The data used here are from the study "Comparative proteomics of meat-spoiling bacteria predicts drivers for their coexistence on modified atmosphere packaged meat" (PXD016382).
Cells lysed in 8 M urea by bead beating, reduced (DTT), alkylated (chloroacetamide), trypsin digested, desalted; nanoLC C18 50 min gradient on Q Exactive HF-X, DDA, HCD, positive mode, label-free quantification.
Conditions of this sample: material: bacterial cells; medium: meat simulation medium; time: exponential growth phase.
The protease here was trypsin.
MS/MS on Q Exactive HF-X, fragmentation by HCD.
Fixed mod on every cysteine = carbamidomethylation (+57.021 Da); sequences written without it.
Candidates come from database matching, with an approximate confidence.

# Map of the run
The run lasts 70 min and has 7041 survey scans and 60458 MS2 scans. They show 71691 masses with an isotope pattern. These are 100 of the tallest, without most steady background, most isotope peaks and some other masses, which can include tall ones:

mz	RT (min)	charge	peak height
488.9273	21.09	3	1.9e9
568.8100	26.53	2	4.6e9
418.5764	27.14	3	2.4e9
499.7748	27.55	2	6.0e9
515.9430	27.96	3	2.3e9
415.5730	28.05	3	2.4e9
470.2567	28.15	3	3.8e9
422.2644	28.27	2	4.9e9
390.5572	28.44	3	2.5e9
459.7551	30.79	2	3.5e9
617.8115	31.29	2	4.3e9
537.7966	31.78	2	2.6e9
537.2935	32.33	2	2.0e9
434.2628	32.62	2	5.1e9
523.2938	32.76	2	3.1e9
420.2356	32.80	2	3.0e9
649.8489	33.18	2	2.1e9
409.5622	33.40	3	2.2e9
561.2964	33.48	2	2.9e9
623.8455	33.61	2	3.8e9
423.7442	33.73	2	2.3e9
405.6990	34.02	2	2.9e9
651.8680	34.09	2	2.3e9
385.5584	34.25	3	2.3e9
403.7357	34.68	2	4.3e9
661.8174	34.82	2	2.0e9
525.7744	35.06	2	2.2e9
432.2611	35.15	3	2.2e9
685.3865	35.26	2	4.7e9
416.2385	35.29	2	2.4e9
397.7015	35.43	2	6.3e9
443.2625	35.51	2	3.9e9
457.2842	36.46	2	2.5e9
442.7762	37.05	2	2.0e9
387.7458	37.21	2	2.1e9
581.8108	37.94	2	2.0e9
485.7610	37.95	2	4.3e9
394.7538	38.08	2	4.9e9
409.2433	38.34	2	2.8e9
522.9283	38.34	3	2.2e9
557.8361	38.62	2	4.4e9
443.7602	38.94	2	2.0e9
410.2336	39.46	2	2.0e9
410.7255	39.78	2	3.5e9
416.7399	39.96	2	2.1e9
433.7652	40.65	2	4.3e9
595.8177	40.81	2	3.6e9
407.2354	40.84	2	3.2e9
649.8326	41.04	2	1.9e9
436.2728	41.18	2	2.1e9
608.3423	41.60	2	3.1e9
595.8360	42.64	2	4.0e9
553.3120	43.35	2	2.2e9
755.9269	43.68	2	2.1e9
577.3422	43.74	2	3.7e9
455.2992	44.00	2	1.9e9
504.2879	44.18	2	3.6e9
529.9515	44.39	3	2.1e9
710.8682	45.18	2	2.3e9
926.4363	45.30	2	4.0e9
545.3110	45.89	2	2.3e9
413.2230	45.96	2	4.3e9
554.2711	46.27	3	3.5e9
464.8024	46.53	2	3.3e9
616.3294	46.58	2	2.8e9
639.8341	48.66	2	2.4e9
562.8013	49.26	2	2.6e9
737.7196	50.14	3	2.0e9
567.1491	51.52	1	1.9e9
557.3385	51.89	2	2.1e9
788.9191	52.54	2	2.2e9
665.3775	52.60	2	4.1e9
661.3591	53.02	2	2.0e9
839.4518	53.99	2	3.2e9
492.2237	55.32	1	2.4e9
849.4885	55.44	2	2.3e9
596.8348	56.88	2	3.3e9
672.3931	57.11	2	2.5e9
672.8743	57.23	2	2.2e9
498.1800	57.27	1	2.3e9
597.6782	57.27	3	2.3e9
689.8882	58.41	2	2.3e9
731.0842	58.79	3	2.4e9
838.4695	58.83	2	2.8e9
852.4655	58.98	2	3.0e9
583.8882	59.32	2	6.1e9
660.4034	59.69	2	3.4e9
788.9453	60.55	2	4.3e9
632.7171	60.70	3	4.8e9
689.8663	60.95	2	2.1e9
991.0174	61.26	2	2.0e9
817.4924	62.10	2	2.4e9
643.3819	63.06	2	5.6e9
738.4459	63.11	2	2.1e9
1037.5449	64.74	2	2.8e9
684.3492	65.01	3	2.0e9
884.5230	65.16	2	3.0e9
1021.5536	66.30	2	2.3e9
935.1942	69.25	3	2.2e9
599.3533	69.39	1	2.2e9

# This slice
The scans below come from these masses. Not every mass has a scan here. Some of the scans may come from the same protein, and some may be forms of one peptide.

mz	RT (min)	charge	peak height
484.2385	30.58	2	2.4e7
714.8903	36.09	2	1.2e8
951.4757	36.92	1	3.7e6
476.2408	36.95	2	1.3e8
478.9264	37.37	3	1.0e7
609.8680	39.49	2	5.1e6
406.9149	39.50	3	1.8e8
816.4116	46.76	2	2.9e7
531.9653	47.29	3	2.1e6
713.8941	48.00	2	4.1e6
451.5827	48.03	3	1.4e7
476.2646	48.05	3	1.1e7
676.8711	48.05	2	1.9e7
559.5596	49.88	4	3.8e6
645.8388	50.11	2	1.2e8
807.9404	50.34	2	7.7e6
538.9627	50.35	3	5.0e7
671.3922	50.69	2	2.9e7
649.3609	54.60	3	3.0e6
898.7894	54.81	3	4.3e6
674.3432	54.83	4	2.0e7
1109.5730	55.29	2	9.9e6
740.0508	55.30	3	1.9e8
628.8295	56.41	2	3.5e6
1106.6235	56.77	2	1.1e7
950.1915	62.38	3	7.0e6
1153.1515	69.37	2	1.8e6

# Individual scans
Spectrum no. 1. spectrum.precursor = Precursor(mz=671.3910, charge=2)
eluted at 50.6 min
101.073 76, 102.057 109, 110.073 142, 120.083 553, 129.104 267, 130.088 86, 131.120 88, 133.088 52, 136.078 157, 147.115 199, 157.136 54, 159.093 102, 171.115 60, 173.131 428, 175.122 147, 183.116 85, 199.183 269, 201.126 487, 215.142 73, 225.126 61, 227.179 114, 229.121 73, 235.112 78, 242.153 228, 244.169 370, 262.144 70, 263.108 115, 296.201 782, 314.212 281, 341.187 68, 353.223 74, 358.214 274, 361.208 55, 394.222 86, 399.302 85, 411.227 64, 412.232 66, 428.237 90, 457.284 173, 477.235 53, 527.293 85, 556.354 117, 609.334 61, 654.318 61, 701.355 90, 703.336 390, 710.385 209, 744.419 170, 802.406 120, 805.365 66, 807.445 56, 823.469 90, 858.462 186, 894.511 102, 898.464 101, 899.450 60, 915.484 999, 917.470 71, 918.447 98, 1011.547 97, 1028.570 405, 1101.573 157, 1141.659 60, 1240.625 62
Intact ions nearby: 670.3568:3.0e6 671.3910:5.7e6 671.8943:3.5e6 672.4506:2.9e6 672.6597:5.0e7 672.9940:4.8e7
Ions assigned: 147.115 -> y1, 244.169 -> y2, 358.214 -> y3, 457.284 -> y4, 556.354 -> y5, 744.419 -> y7, 858.462 -> y8, 915.484 -> y9, 1028.570 -> y10, 1141.659 -> y11, 201.126 -> b2, 314.212 -> b3, 129.104 -> y1-H2O, 130.088 -> y1-NH3, 341.187 -> y3-NH3, 898.464 -> y9-NH3, 1011.547 -> y10-NH3, 183.116 -> b2-H2O, 296.201 -> b3-H2O, 173.131 -> a2, 171.115 -> internal IG, 199.183 -> internal II-CO, 227.179 -> internal II
Rank 1: LSIIGNGMVVNPK
Estimated probability: 99%
Other possibilities: n/a
Another precursor seems to contribute: LQWLVPESNEK, charge 2, m/z 671.86; its peaks: 242.153 -> b2, 428.237 -> b3, 477.235 -> y4, 703.336 -> y6, 802.406 -> y7, 1101.573 -> y9

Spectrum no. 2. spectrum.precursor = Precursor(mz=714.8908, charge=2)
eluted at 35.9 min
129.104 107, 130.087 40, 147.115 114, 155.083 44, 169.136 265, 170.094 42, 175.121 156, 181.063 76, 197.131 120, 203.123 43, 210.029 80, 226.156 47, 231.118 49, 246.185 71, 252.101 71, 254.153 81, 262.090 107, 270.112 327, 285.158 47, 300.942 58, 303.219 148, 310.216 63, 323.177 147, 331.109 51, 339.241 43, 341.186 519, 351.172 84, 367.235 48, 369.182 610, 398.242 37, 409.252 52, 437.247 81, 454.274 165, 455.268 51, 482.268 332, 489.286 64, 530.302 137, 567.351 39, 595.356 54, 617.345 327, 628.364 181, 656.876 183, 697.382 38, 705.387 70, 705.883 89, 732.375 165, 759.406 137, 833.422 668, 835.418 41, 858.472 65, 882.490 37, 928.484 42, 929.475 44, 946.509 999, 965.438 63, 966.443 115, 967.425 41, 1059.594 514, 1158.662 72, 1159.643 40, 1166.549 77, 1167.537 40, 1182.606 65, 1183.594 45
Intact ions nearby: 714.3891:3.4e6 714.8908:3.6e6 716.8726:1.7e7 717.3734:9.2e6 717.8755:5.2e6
Ions assigned: no ion series assigned
Rank 1: none found

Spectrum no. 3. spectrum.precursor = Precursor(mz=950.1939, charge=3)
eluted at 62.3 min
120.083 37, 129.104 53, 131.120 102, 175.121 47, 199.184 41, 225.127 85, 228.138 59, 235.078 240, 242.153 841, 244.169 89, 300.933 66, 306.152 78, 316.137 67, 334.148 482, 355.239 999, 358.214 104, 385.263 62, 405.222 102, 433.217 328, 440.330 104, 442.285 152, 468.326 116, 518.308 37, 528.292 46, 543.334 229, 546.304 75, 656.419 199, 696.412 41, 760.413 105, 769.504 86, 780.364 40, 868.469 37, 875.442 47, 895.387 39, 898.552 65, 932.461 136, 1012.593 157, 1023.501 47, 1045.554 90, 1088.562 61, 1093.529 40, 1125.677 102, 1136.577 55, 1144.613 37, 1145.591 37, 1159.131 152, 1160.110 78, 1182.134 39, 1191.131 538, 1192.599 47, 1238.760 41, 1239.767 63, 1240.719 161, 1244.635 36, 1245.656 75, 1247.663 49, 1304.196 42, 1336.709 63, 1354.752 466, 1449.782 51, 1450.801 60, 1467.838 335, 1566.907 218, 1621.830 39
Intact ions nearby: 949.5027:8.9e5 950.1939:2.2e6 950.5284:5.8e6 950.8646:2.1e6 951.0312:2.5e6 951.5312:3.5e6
Ions assigned: 244.169 -> y2, 358.214 -> y3, 760.413 -> y7, 875.442 -> y8, 932.461 -> y9, 1045.554 -> y10, 1245.656 -> y12, 1191.131 -> y22++, 242.153 -> b2, 355.239 -> b3, 468.326 -> b4, 129.104 -> y1-H2O, 696.412 -> y7-CH4SO, 868.469 -> y9-CH4SO, 1159.131 -> y22-CH4SO++, 225.127 -> b2-NH3, 440.330 -> a4, 405.222 -> internal SGIF, 120.083 -> Imm-F
Rank 1: LQLIPSGIFYDDKLSIIGN(deam)GM(ox)VVNPK
Estimated probability: 90%
Other possibilities: n/a

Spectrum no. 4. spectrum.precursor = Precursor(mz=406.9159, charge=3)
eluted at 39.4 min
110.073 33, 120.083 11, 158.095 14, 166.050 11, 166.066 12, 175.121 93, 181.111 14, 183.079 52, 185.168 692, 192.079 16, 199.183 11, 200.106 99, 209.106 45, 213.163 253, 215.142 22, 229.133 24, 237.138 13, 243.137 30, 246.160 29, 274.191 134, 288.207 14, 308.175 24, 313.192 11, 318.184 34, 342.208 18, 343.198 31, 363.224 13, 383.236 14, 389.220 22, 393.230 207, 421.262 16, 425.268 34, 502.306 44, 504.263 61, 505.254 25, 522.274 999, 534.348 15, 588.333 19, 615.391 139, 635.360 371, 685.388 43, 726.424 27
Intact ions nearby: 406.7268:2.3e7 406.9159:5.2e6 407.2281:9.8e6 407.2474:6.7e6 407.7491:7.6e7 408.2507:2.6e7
Ions assigned: 175.121 -> y1, 288.207 -> y2, 425.268 -> y3, 588.333 -> y4, 685.388 -> y5, 343.198 -> y5++, 383.236 -> y9+++, 209.106 -> b2, 308.175 -> b3, 421.262 -> b4, 534.348 -> b5, 158.095 -> y1-NH3, 181.111 -> a2, 110.073 -> Imm-H
Rank 1: AHVILPYHIR
Estimated probability: 90%
Other possibilities: n/a

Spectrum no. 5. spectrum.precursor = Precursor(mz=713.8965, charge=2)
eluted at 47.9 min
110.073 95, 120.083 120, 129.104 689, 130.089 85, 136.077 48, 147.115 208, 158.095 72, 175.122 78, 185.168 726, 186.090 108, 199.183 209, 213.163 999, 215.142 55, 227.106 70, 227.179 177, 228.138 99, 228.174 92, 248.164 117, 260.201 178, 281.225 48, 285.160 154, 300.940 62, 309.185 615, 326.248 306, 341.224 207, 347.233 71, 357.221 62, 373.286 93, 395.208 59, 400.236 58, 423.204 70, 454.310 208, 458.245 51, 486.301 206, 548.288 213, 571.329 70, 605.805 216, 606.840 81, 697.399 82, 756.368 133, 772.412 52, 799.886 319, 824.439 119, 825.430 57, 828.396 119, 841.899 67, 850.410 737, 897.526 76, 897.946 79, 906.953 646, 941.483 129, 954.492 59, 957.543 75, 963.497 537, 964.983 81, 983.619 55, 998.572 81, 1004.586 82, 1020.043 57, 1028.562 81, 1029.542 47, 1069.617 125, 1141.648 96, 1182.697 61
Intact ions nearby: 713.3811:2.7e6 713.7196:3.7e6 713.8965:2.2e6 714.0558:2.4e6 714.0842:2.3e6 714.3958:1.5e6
Ions assigned: 147.115 -> y1, 260.201 -> y2, 486.301 -> y4, 1004.586 -> y8, 1141.648 -> y9, 571.329 -> y9++, 606.840 -> y10++, 423.204 -> b4, 828.396 -> b7, 941.483 -> b8, 129.104 -> y1-H2O, 130.089 -> y1-NH3, 395.208 -> a4, 110.073 -> Imm-H, 136.077 -> Imm-Y
Rank 1: VDAHYEIIPEIK
Estimated probability: 90%
Other possibilities: n/a
Another precursor seems to contribute: VKETGELSLLATTQHAIVTK, charge 3, m/z 713.75; its peaks: 228.174 -> b2, 248.164 -> y2, 347.233 -> y3, 357.221 -> b3, 897.526 -> y8, 957.543 -> b9, 998.572 -> y9, 1069.617 -> y10, 1182.697 -> y11

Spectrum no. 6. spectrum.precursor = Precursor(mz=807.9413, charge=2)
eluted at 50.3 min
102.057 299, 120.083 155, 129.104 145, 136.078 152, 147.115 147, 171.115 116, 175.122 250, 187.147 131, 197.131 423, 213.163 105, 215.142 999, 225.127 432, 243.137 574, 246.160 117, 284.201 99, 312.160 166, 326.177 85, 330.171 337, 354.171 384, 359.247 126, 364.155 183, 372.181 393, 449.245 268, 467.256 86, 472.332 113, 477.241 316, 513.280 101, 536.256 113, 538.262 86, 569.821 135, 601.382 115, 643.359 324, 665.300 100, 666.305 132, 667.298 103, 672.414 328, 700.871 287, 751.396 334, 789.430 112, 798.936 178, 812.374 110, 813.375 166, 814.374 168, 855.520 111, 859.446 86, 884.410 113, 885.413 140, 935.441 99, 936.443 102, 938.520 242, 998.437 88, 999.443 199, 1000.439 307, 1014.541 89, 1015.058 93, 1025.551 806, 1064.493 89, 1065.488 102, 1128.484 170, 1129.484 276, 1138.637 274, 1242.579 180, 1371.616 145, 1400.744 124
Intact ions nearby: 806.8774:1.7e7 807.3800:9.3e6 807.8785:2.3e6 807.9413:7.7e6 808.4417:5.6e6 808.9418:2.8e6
Ions assigned: 175.122 -> y1, 246.160 -> y2, 359.247 -> y3, 472.332 -> y4, 672.414 -> y6, 938.520 -> y8, 1025.551 -> y9, 513.280 -> y9++, 1138.637 -> y10, 569.821 -> y10++, 643.359 -> y11++, 1400.744 -> y12, 700.871 -> y12++, 751.396 -> y13++, 215.142 -> b2, 330.171 -> b3, 477.241 -> b4, 197.131 -> b2-H2O, 312.160 -> b3-H2O, 187.147 -> a2, 449.245 -> a4, 798.936 -> parent-H2O++, 225.127 -> internal EI-H2O, 243.137 -> internal EI, 364.155 -> internal TDF, 102.057 -> Imm-E, 120.083 -> Imm-F
Rank 1: ITDFLSEHAEIIAR
Estimated probability: 99%
Other possibilities: n/a

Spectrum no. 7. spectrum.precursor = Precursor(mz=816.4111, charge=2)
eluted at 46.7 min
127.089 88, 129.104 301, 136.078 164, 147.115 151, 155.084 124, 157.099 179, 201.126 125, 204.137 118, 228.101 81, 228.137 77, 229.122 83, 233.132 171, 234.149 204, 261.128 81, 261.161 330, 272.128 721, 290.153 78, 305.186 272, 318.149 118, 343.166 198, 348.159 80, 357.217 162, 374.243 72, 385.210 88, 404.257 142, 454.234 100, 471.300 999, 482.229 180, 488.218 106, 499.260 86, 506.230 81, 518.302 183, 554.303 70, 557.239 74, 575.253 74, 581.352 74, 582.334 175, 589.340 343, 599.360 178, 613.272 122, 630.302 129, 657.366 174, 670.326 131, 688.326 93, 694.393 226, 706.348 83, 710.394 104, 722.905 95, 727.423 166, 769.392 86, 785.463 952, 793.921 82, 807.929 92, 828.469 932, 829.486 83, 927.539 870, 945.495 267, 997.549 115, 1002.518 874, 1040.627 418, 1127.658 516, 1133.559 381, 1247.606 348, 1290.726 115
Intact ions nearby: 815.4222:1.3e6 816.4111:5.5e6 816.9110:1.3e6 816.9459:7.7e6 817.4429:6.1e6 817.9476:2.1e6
Ions assigned: 147.115 -> y1, 234.149 -> y2, 305.186 -> y3, 404.257 -> y4, 518.302 -> y5, 589.340 -> y6, 785.463 -> y8, 945.495 -> y9, 1002.518 -> y10, 1133.559 -> y11, 1247.606 -> y12, 157.099 -> b2, 272.128 -> b3, 385.210 -> b4, 499.260 -> b5, 630.302 -> b6, 482.229 -> b5-NH3, 613.272 -> b6-NH3, 129.104 -> a2, 357.217 -> a4, 201.126 -> internal DL-CO, 228.137 -> internal LN, 229.122 -> internal DL
Rank 1: GVDLNMGCPVANVASK
Estimated probability: 99%
Other possibilities: n/a
Another precursor seems to contribute: STGPYSLVTQQPLGGK, charge 2, m/z 816.95; its peaks: 204.137 -> y2, 261.161 -> y3, 343.166 -> b4, 374.243 -> y4, 471.300 -> y5, 506.230 -> b5, 599.360 -> y6, 706.348 -> b7, 727.423 -> y7, 828.469 -> y8, 927.539 -> y9, 1040.627 -> y10, 1127.658 -> y11, 1290.726 -> y12

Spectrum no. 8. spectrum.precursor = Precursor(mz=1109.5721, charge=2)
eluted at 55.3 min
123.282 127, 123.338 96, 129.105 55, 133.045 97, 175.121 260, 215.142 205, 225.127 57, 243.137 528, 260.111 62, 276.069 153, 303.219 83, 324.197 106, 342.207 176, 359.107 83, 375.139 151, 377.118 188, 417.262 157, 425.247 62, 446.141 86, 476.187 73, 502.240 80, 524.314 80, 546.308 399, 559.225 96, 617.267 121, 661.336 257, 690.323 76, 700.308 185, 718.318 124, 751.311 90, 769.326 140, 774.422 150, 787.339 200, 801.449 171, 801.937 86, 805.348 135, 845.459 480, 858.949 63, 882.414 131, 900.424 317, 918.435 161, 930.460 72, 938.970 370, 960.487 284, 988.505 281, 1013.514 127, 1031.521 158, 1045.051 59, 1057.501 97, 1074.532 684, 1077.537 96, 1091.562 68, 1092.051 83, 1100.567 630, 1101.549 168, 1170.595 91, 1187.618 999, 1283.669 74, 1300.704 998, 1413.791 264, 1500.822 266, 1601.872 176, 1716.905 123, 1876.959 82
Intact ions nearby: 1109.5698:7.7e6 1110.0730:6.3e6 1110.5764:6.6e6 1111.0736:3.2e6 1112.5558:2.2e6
Ions assigned: 175.121 -> y1, 303.219 -> y2, 417.262 -> y3, 546.308 -> y4, 661.336 -> y5, 774.422 -> y6, 845.459 -> y7, 960.487 -> y8, 1074.532 -> y9, 1187.618 -> y10, 1300.704 -> y11, 1413.791 -> y12, 1500.822 -> y13, 1601.872 -> y14, 1716.905 -> y15, 858.949 -> y15++, 938.970 -> y16++, 988.505 -> y17++, 1045.051 -> y18++, 243.137 -> b2, 342.207 -> b3, 502.240 -> b4, 617.267 -> b5, 718.318 -> b6, 805.348 -> b7, 918.435 -> b8, 1031.521 -> b9, 1057.501 -> y9-NH3, 1170.595 -> y10-NH3, 1283.669 -> y11-NH3, 930.460 -> y16-NH3++, 225.127 -> b2-H2O, 324.197 -> b3-H2O, 700.308 -> b6-H2O, 787.339 -> b7-H2O, 900.424 -> b8-H2O, 1013.514 -> b9-H2O, 215.142 -> a2, 690.323 -> a6, 1100.567 -> parent-H2O++, 260.111 -> internal VC, 276.069 -> internal CD, 359.107 -> internal CDT-H2O, 375.139 -> internal VCD, 377.118 -> internal CDT, 476.187 -> internal VCDT, 133.045 -> Imm-C(cam)
Rank 1: ELVCDTSIILNDALDENKR
Estimated probability: 99%
Other possibilities: n/a

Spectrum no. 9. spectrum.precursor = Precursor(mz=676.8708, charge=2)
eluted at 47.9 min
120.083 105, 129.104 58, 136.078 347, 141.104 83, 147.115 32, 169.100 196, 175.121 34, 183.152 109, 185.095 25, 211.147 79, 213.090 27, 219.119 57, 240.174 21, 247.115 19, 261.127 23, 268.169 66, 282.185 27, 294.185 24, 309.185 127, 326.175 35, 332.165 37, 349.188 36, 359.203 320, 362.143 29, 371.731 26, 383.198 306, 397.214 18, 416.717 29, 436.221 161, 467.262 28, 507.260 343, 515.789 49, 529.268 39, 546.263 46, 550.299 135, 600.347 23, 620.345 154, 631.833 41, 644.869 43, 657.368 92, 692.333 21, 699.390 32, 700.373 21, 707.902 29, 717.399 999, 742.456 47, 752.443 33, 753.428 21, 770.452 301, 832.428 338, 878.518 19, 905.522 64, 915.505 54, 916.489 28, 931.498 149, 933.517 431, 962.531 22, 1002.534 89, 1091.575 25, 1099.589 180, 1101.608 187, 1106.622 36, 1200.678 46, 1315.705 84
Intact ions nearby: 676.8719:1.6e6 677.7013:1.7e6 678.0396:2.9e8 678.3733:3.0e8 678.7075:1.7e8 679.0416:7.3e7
Ions assigned: 147.115 -> y1, 294.185 -> y2, 878.518 -> y7, 1106.622 -> y9, 247.115 -> b2, 362.143 -> b3, 129.104 -> y1-H2O, 219.119 -> a2, 644.869 -> parent-CH4SO++, 120.083 -> Imm-F
Rank 1: M(ox)VDLLDKEVFK
Estimated probability: 90%
Other possibilities: n/a

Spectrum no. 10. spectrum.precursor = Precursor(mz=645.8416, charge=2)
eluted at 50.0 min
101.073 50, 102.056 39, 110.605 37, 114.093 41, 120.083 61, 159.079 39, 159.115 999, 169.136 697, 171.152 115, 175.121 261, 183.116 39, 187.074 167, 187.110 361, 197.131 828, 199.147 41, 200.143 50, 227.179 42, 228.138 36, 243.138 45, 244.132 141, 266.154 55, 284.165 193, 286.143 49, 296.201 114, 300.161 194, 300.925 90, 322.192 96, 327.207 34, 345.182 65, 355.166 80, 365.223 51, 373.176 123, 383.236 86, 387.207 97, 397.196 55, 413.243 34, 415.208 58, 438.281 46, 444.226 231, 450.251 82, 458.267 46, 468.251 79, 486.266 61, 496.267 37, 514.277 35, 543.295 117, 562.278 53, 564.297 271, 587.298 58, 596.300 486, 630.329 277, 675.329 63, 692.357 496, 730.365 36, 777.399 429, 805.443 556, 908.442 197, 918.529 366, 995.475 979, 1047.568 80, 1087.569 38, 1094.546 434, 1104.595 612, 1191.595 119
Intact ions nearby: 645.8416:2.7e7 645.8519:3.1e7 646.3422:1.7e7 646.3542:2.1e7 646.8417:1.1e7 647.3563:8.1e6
Ions assigned: 175.121 -> y1, 387.207 -> y3, 444.226 -> y4, 543.295 -> y5, 630.329 -> y6, 777.399 -> y7, 908.442 -> y8, 995.475 -> y9, 1094.546 -> y10, 1191.595 -> y11, 596.300 -> y11++, 197.131 -> b2, 296.201 -> b3, 383.236 -> b4, 514.277 -> b5, 587.298 -> y11-H2O++, 365.223 -> b4-H2O, 496.267 -> b5-H2O, 730.365 -> b7-H2O, 169.136 -> a2, 159.115 -> internal VS-CO, 187.110 -> internal VS, 244.132 -> internal SVG, 266.154 -> internal PVS-H2O, 284.165 -> internal PVS, 415.208 -> internal PVSM, 562.278 -> internal PVSMF, 120.083 -> Imm-F
Rank 1: VPVSMFSVGPDR
Estimated probability: 99%
Other possibilities: n/a

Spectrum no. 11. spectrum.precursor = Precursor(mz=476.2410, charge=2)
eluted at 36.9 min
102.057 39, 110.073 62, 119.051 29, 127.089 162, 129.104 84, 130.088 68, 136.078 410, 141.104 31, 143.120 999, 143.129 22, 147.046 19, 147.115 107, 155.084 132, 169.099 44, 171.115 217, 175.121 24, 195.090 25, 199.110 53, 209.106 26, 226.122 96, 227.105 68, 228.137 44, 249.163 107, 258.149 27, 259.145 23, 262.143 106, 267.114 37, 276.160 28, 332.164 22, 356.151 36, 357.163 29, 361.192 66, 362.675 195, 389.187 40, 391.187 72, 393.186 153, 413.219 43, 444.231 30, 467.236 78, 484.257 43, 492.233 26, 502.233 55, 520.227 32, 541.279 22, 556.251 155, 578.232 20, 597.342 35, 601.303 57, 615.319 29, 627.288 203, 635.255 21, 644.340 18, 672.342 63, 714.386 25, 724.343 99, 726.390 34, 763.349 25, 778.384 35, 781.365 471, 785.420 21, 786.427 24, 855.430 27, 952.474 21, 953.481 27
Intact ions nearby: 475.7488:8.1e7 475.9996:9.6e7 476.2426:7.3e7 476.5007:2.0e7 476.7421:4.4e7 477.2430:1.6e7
Ions assigned: 147.115 -> y1, 262.143 -> y2, 393.186 -> y3, 556.251 -> y4, 627.288 -> y5, 724.343 -> y6, 362.675 -> y6++, 781.365 -> y7, 391.187 -> y7++, 171.115 -> b2, 228.137 -> b3, 129.104 -> y1-H2O, 130.088 -> y1-NH3, 763.349 -> y7-H2O, 541.279 -> b6-H2O, 143.120 -> a2, 467.236 -> parent-H2O++, 127.089 -> internal GP-CO, 141.104 -> internal PA-CO, 155.084 -> internal GP, 169.099 -> internal PA, 226.122 -> internal GPA, 332.164 -> internal PAY, 389.187 -> internal GPAY, 578.232 -> internal PAYMD, 136.078 -> Imm-Y
Rank 1: GIGPAYMDK
Estimated probability: 99%
Other possibilities: n/a

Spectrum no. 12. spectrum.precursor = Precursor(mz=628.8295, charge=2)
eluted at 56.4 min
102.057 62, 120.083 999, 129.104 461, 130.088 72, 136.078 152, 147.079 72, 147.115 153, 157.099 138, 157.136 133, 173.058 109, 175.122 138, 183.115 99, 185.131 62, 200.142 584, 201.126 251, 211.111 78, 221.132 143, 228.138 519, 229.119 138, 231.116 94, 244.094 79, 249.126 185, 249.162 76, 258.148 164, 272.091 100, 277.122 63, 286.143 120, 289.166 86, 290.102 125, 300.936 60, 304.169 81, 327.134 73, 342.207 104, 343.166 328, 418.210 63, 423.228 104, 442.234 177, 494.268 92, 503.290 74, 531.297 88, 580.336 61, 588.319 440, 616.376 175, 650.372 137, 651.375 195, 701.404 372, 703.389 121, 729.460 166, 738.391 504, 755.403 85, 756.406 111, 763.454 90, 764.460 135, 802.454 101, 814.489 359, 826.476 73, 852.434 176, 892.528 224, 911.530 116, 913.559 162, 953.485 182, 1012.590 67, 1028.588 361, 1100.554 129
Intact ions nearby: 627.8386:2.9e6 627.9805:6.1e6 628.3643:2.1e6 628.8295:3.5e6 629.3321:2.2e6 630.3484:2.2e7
Ions assigned: 147.115 -> y1, 423.228 -> y3, 494.268 -> y4, 738.391 -> y6, 852.434 -> y7, 953.485 -> y8, 1100.554 -> y9, 157.099 -> b2, 304.169 -> b3, 130.088 -> y1-NH3, 258.148 -> y2-H2O, 418.210 -> y7-NH3++, 129.104 -> a2, 102.057 -> Imm-E, 120.083 -> Imm-F
Rank 1: GVFTNPFAFEK
Estimated probability: 99%
Other possibilities: n/a
Another precursor seems to contribute: NLDVILGLENR, charge 2, m/z 628.36; its peaks: 175.122 -> y1, 228.138 -> b2, 289.166 -> y2, 343.166 -> b3, 442.234 -> b4, 531.297 -> y4, 588.319 -> y5, 701.404 -> y6, 814.489 -> y7, 913.559 -> y8, 1028.588 -> y9

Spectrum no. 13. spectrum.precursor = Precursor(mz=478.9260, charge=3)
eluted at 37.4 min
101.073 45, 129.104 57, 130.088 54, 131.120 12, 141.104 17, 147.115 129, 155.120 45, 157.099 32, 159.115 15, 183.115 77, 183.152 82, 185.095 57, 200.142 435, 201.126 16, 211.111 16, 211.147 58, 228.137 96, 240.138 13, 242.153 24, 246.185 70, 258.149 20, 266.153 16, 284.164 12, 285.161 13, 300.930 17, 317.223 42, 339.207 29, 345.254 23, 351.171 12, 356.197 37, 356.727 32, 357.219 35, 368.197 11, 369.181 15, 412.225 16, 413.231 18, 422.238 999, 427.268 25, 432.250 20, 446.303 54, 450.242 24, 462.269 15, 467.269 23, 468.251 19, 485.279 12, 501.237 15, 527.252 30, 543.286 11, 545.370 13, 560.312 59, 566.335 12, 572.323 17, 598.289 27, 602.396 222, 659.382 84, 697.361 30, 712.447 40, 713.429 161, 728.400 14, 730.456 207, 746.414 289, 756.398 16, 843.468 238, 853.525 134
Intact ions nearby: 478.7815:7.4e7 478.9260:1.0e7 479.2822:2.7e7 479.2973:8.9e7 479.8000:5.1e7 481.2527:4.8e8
Ions assigned: 147.115 -> y1, 258.149 -> y4++, 572.323 -> y5, 130.088 -> y1-NH3
Rank 1: VPVSM(ox)FSVGPDRK
Estimated probability: 90%
Other possibilities: n/a

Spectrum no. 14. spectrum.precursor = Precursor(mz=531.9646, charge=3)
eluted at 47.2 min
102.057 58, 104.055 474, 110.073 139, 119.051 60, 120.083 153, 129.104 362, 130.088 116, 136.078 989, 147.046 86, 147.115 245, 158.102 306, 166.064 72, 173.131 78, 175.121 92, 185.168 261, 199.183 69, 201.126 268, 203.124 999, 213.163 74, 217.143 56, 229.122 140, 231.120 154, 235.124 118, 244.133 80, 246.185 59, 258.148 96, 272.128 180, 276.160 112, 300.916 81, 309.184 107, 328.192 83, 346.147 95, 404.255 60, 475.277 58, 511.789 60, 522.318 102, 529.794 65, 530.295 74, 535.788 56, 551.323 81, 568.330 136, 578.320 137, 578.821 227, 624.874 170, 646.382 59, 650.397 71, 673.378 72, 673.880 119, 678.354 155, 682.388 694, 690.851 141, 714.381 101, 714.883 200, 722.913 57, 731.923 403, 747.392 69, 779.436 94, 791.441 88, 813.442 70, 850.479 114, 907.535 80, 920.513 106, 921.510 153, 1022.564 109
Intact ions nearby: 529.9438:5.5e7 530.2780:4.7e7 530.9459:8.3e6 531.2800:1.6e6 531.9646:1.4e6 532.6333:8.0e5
Ions assigned: 147.115 -> y1, 276.160 -> y2, 404.255 -> y3, 551.323 -> y4, 650.397 -> y5, 779.436 -> y6, 907.535 -> y7, 1022.564 -> y8, 511.789 -> y8++, 568.330 -> y9++, 624.874 -> y10++, 682.388 -> y11++, 731.923 -> y12++, 231.120 -> b2, 346.147 -> b3, 129.104 -> y1-H2O, 130.088 -> y1-NH3, 258.148 -> y2-H2O, 673.378 -> y11-H2O++, 673.880 -> y11-NH3++, 722.913 -> y12-H2O++, 203.124 -> a2, 201.126 -> internal DL-CO, 229.122 -> internal DL, 244.133 -> internal DK, 328.192 -> internal VDL, 102.057 -> Imm-E, 104.055 -> Imm-M, 120.083 -> Imm-F
Rank 1: MVDLLDKEVFKEK
Estimated probability: 99%
Other possibilities: n/a

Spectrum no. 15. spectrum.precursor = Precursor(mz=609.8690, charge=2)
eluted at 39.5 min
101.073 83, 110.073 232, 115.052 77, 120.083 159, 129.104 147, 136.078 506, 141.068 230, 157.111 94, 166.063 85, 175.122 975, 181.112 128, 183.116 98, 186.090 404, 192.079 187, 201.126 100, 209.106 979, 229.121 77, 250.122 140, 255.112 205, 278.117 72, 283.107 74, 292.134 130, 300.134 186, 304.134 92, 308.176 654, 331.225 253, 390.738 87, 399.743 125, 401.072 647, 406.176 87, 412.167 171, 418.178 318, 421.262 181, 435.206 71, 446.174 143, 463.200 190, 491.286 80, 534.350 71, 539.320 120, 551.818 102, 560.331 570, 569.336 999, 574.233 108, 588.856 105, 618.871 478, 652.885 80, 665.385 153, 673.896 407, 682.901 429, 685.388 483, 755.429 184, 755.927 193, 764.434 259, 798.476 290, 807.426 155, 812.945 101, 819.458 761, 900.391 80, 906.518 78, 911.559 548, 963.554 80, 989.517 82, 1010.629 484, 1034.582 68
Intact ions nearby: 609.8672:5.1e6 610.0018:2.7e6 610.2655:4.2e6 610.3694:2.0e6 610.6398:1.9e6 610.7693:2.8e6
The same neutral mass as scan 4, at another charge and at about the same time. Recurring here: that scan's b2, b3, b4, b5, y1 and y5.
Ions assigned: 175.122 -> y1, 685.388 -> y5, 798.476 -> y6, 399.743 -> y6++, 911.559 -> y7, 1010.629 -> y8, 209.106 -> b2, 308.176 -> b3, 421.262 -> b4, 534.350 -> b5, 157.111 -> y1-H2O, 181.112 -> a2, 110.073 -> Imm-H, 136.078 -> Imm-Y
Rank 1: AHVILPYHIR
Estimated probability: 99%
Other possibilities: n/a

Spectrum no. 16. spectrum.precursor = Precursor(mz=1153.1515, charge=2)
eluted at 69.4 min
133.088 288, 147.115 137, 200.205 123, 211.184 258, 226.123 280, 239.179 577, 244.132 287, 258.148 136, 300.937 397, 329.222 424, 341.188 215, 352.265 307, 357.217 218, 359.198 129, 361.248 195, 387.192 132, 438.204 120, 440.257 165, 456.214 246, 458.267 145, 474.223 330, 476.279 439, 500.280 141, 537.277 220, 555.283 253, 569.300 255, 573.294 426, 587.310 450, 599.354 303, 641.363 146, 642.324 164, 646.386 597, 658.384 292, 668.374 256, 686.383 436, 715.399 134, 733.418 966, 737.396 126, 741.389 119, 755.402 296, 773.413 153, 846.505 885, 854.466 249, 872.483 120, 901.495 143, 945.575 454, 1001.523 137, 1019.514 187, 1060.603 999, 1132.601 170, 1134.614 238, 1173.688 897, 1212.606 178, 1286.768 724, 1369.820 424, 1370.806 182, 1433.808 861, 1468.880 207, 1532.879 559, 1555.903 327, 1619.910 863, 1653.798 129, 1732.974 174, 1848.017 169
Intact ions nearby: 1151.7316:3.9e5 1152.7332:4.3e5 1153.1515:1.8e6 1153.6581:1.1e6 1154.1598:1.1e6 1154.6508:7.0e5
Ions assigned: 147.115 -> y1, 361.248 -> y3, 476.279 -> y4, 646.386 -> y6, 733.418 -> y7, 846.505 -> y8, 945.575 -> y9, 1060.603 -> y10, 1173.688 -> y11, 1286.768 -> y12, 1433.808 -> y13, 1532.879 -> y14, 1619.910 -> y15, 1848.017 -> y17, 244.132 -> b3, 357.217 -> b4, 458.267 -> b5, 573.294 -> b6, 686.383 -> b7, 773.413 -> b8, 872.483 -> b9, 1019.514 -> b10, 1132.601 -> b11, 715.399 -> y7-H2O, 1468.880 -> y14-CH4SO, 1555.903 -> y15-CH4SO, 226.123 -> b3-H2O, 440.257 -> b5-H2O, 555.283 -> b6-H2O, 668.374 -> b7-H2O, 755.402 -> b8-H2O, 854.466 -> b9-H2O, 329.222 -> a4, 658.384 -> a7, 258.148 -> internal SGL, 359.198 -> internal SGLT, 387.192 -> internal GLTD
Rank 1: VSGLTDLSVM(ox)LLDVLSGLDTLK
Estimated probability: 99%
Other possibilities: n/a

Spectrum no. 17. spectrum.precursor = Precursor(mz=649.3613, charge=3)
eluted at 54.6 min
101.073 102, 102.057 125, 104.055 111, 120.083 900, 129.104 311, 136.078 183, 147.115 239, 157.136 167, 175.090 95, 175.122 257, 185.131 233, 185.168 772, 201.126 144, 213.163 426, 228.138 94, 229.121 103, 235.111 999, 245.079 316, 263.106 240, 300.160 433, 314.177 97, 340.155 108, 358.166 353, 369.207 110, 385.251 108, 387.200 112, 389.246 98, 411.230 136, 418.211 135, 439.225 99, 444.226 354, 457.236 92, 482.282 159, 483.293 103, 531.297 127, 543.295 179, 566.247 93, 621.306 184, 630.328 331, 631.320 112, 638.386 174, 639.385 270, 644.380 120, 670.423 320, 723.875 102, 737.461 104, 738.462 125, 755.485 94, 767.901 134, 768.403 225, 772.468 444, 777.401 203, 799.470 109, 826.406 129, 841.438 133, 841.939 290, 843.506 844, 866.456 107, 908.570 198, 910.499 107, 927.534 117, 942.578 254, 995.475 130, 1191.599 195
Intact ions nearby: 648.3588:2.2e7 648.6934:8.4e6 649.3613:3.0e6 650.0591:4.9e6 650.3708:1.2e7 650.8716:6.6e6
Relative to scan 10, this peptide measures about 655.39 Da heavier. Recurring here: that scan's y1, y3, y4, y5, y6, y7, y9 and y11.
Ions assigned: 175.122 -> y1, 387.200 -> y3, 444.226 -> y4, 543.295 -> y5, 630.328 -> y6, 777.401 -> y7, 995.475 -> y9, 1191.599 -> y11, 185.131 -> b2, 314.177 -> b3, 639.385 -> b6-NH3, 737.461 -> b7-H2O, 157.136 -> a2, 102.057 -> Imm-E, 104.055 -> Imm-M, 120.083 -> Imm-F
Rank 1: IAELTKVPVSMFSVGPDR
Estimated probability: 99%
Other possibilities: n/a

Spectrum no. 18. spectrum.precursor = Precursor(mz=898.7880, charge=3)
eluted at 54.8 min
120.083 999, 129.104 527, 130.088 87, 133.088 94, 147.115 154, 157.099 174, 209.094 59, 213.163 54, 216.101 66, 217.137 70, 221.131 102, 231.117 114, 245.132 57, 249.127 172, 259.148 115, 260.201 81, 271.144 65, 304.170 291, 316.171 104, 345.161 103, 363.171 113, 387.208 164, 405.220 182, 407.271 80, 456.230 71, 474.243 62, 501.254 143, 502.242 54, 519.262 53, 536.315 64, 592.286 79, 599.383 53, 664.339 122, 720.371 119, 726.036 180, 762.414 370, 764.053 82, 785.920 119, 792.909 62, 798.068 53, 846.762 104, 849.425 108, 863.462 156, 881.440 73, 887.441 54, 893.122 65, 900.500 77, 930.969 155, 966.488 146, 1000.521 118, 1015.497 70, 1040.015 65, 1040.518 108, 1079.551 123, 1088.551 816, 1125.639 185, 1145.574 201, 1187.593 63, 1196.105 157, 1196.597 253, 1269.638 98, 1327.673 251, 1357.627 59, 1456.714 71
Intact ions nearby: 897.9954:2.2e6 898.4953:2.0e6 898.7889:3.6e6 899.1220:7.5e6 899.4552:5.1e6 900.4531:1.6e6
Compared with scan 12, the neutral mass is about 1437.70 Da heavier. Shared peaks include that scan's b2, b3 and y1.
Ions assigned: 147.115 -> y1, 260.201 -> y2, 407.271 -> y3, 536.315 -> y4, 762.414 -> y6, 863.462 -> y7, 1000.521 -> y8, 1327.673 -> y11, 664.339 -> y11++, 1456.714 -> y12, 792.909 -> y13++, 930.969 -> y15++, 966.488 -> y16++, 1040.015 -> y17++, 1088.551 -> y18++, 1145.574 -> y19++, 1196.105 -> y20++, 1269.638 -> y21++, 846.762 -> y21+++, 157.099 -> b2, 304.170 -> b3, 405.220 -> b4, 519.262 -> b5, 1015.497 -> b18++, 130.088 -> y1-NH3, 1079.551 -> y18-H2O++, 1187.593 -> y20-NH3++, 387.208 -> b4-H2O, 501.254 -> b5-H2O, 502.242 -> b5-NH3, 129.104 -> a2, 216.101 -> internal TN, 217.137 -> internal PF-CO, 221.131 -> internal FT-CO, 231.117 -> internal FT-H2O, 245.132 -> internal PF, 249.127 -> internal FT, 316.171 -> internal PFA, 345.161 -> internal FTN-H2O, 363.171 -> internal FTN, 592.286 -> internal PFAFE, 120.083 -> Imm-F, 1040.518 -> y17++ isotope, 1196.597 -> y20++ isotope
Rank 1: GVFTNPFAFEKEPTEHTPEEFLK
Estimated probability: 99%
Other possibilities: n/a

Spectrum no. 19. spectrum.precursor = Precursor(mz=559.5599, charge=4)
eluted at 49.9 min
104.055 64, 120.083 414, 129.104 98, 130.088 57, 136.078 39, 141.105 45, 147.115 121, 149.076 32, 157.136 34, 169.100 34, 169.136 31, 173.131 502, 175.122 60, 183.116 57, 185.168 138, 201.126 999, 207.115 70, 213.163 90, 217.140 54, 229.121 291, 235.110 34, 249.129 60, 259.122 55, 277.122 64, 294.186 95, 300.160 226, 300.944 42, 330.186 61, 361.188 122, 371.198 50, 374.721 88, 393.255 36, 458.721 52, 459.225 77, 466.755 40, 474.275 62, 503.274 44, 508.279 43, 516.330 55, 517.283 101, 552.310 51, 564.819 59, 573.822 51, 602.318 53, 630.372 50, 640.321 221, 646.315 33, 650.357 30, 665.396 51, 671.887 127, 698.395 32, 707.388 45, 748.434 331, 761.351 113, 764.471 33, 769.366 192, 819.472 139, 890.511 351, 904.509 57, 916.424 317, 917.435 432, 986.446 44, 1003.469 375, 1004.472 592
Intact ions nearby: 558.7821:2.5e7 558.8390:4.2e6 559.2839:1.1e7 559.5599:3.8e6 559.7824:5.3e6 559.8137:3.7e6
Ions assigned: 175.122 -> y1, 361.188 -> y3, 474.275 -> y4, 646.315 -> y6, 761.351 -> y7, 698.395 -> b6, 466.755 -> b8++, 517.283 -> b9++, 573.822 -> b10++, 630.372 -> b11++, 229.121 -> y4-NH3++, 249.129 -> b4-NH3++, 508.279 -> b9-H2O++, 564.819 -> b10-H2O++, 671.887 -> b12-H2O++
Rank 1: LRDEIAPHTLLTIN(deam)GDIADR isolated at M+1
Estimated probability: 70%
Other possibilities: anything else (30%)

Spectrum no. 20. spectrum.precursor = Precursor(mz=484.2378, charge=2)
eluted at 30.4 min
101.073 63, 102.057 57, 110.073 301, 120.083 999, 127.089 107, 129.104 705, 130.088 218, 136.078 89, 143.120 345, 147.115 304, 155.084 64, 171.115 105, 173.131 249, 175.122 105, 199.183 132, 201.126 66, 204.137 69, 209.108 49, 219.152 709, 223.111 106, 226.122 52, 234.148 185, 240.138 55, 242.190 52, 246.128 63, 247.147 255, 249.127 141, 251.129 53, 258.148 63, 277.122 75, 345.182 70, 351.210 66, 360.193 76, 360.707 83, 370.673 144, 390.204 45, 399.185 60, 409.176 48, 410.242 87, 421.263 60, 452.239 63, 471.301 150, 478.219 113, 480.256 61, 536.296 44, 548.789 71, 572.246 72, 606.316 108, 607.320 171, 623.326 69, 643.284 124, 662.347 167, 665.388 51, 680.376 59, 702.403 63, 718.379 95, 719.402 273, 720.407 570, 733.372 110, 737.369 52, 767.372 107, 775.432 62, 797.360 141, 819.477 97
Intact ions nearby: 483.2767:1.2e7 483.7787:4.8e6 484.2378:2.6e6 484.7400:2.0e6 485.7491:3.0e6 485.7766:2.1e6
Compared with scan 11, the neutral mass is about 15.99 Da heavier. Recurring here: scan 11's b2 and y1. Moved by the same mass, divided by the ion's charge: scan 11's y4 to 572.246, y5 to 643.284, y6++ to 370.673, y7 to 797.360, y7++ to 399.185.
Ions assigned: 147.115 -> y1, 572.246 -> y4, 643.284 -> y5, 370.673 -> y6++, 797.360 -> y7, 399.185 -> y7++, 171.115 -> b2, 129.104 -> y1-H2O, 130.088 -> y1-NH3, 345.182 -> y3-CH4SO, 143.120 -> a2, 452.239 -> parent-CH4SO++, 136.078 -> Imm-Y
Rank 1: GIGPAYM(ox)DK
Estimated probability: 99%
Other possibilities: n/a

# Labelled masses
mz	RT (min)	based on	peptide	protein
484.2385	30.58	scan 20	GIGPAYM(ox)DK	purA
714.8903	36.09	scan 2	unassigned	-
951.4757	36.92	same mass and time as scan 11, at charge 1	GIGPAYMDK	purA
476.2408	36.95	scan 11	GIGPAYMDK	purA
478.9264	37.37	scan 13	VPVSM(ox)FSVGPDRK	purA
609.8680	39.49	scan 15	AHVILPYHIR	purA
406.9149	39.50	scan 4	AHVILPYHIR	purA
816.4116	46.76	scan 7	GVDLNMGCPVANVASK	dusC
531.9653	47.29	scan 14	MVDLLDKEVFKEK	purA
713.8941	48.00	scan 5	VDAHYEIIPEIK	dusC
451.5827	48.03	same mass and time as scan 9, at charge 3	M(ox)VDLLDKEVFK	purA
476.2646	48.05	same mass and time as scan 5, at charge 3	VDAHYEIIPEIK	dusC
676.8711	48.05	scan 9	M(ox)VDLLDKEVFK	purA
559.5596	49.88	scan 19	LRDEIAPHTLLTIN(deam)GDIADR isolated at M+1 (uncertain)	dusC, if the peptide is right
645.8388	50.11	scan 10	VPVSMFSVGPDR	purA
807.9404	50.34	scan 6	ITDFLSEHAEIIAR	purA
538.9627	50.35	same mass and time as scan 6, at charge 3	ITDFLSEHAEIIAR	purA
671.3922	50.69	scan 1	LSIIGNGMVVNPK	purA
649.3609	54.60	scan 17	IAELTKVPVSMFSVGPDR	purA
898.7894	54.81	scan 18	GVFTNPFAFEKEPTEHTPEEFLK	dusC
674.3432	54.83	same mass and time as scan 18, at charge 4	GVFTNPFAFEKEPTEHTPEEFLK	dusC
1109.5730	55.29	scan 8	ELVCDTSIILNDALDENKR	purA
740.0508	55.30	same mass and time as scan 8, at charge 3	ELVCDTSIILNDALDENKR	purA
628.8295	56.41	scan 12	GVFTNPFAFEK	dusC
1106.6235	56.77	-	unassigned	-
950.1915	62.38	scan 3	LQLIPSGIFYDDKLSIIGN(deam)GM(ox)VVNPK	purA
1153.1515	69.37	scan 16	VSGLTDLSVM(ox)LLDVLSGLDTLK	purA

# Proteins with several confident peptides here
- Scans 1, 3, 4, 6, 8, 9, 10, 11, 13, 14, 15, 16, 17 and 20: 12 peptides of Adenylosuccinate synthetase (purA, A0A1D2LGJ9). These scans cover residues 19-32, 52-77, 102-111, 131-139, 147-159, 198-216, 320-341 and 400-418 of its 429 residues.
- Scans 5, 7, 12 and 18: 4 peptides of tRNA-dihydrouridine synthase (dusC, A0A1D2KS62). These scans cover residues 100-115, 184-195 and 236-258 of its 325 residues. Scan 19 may belong here too.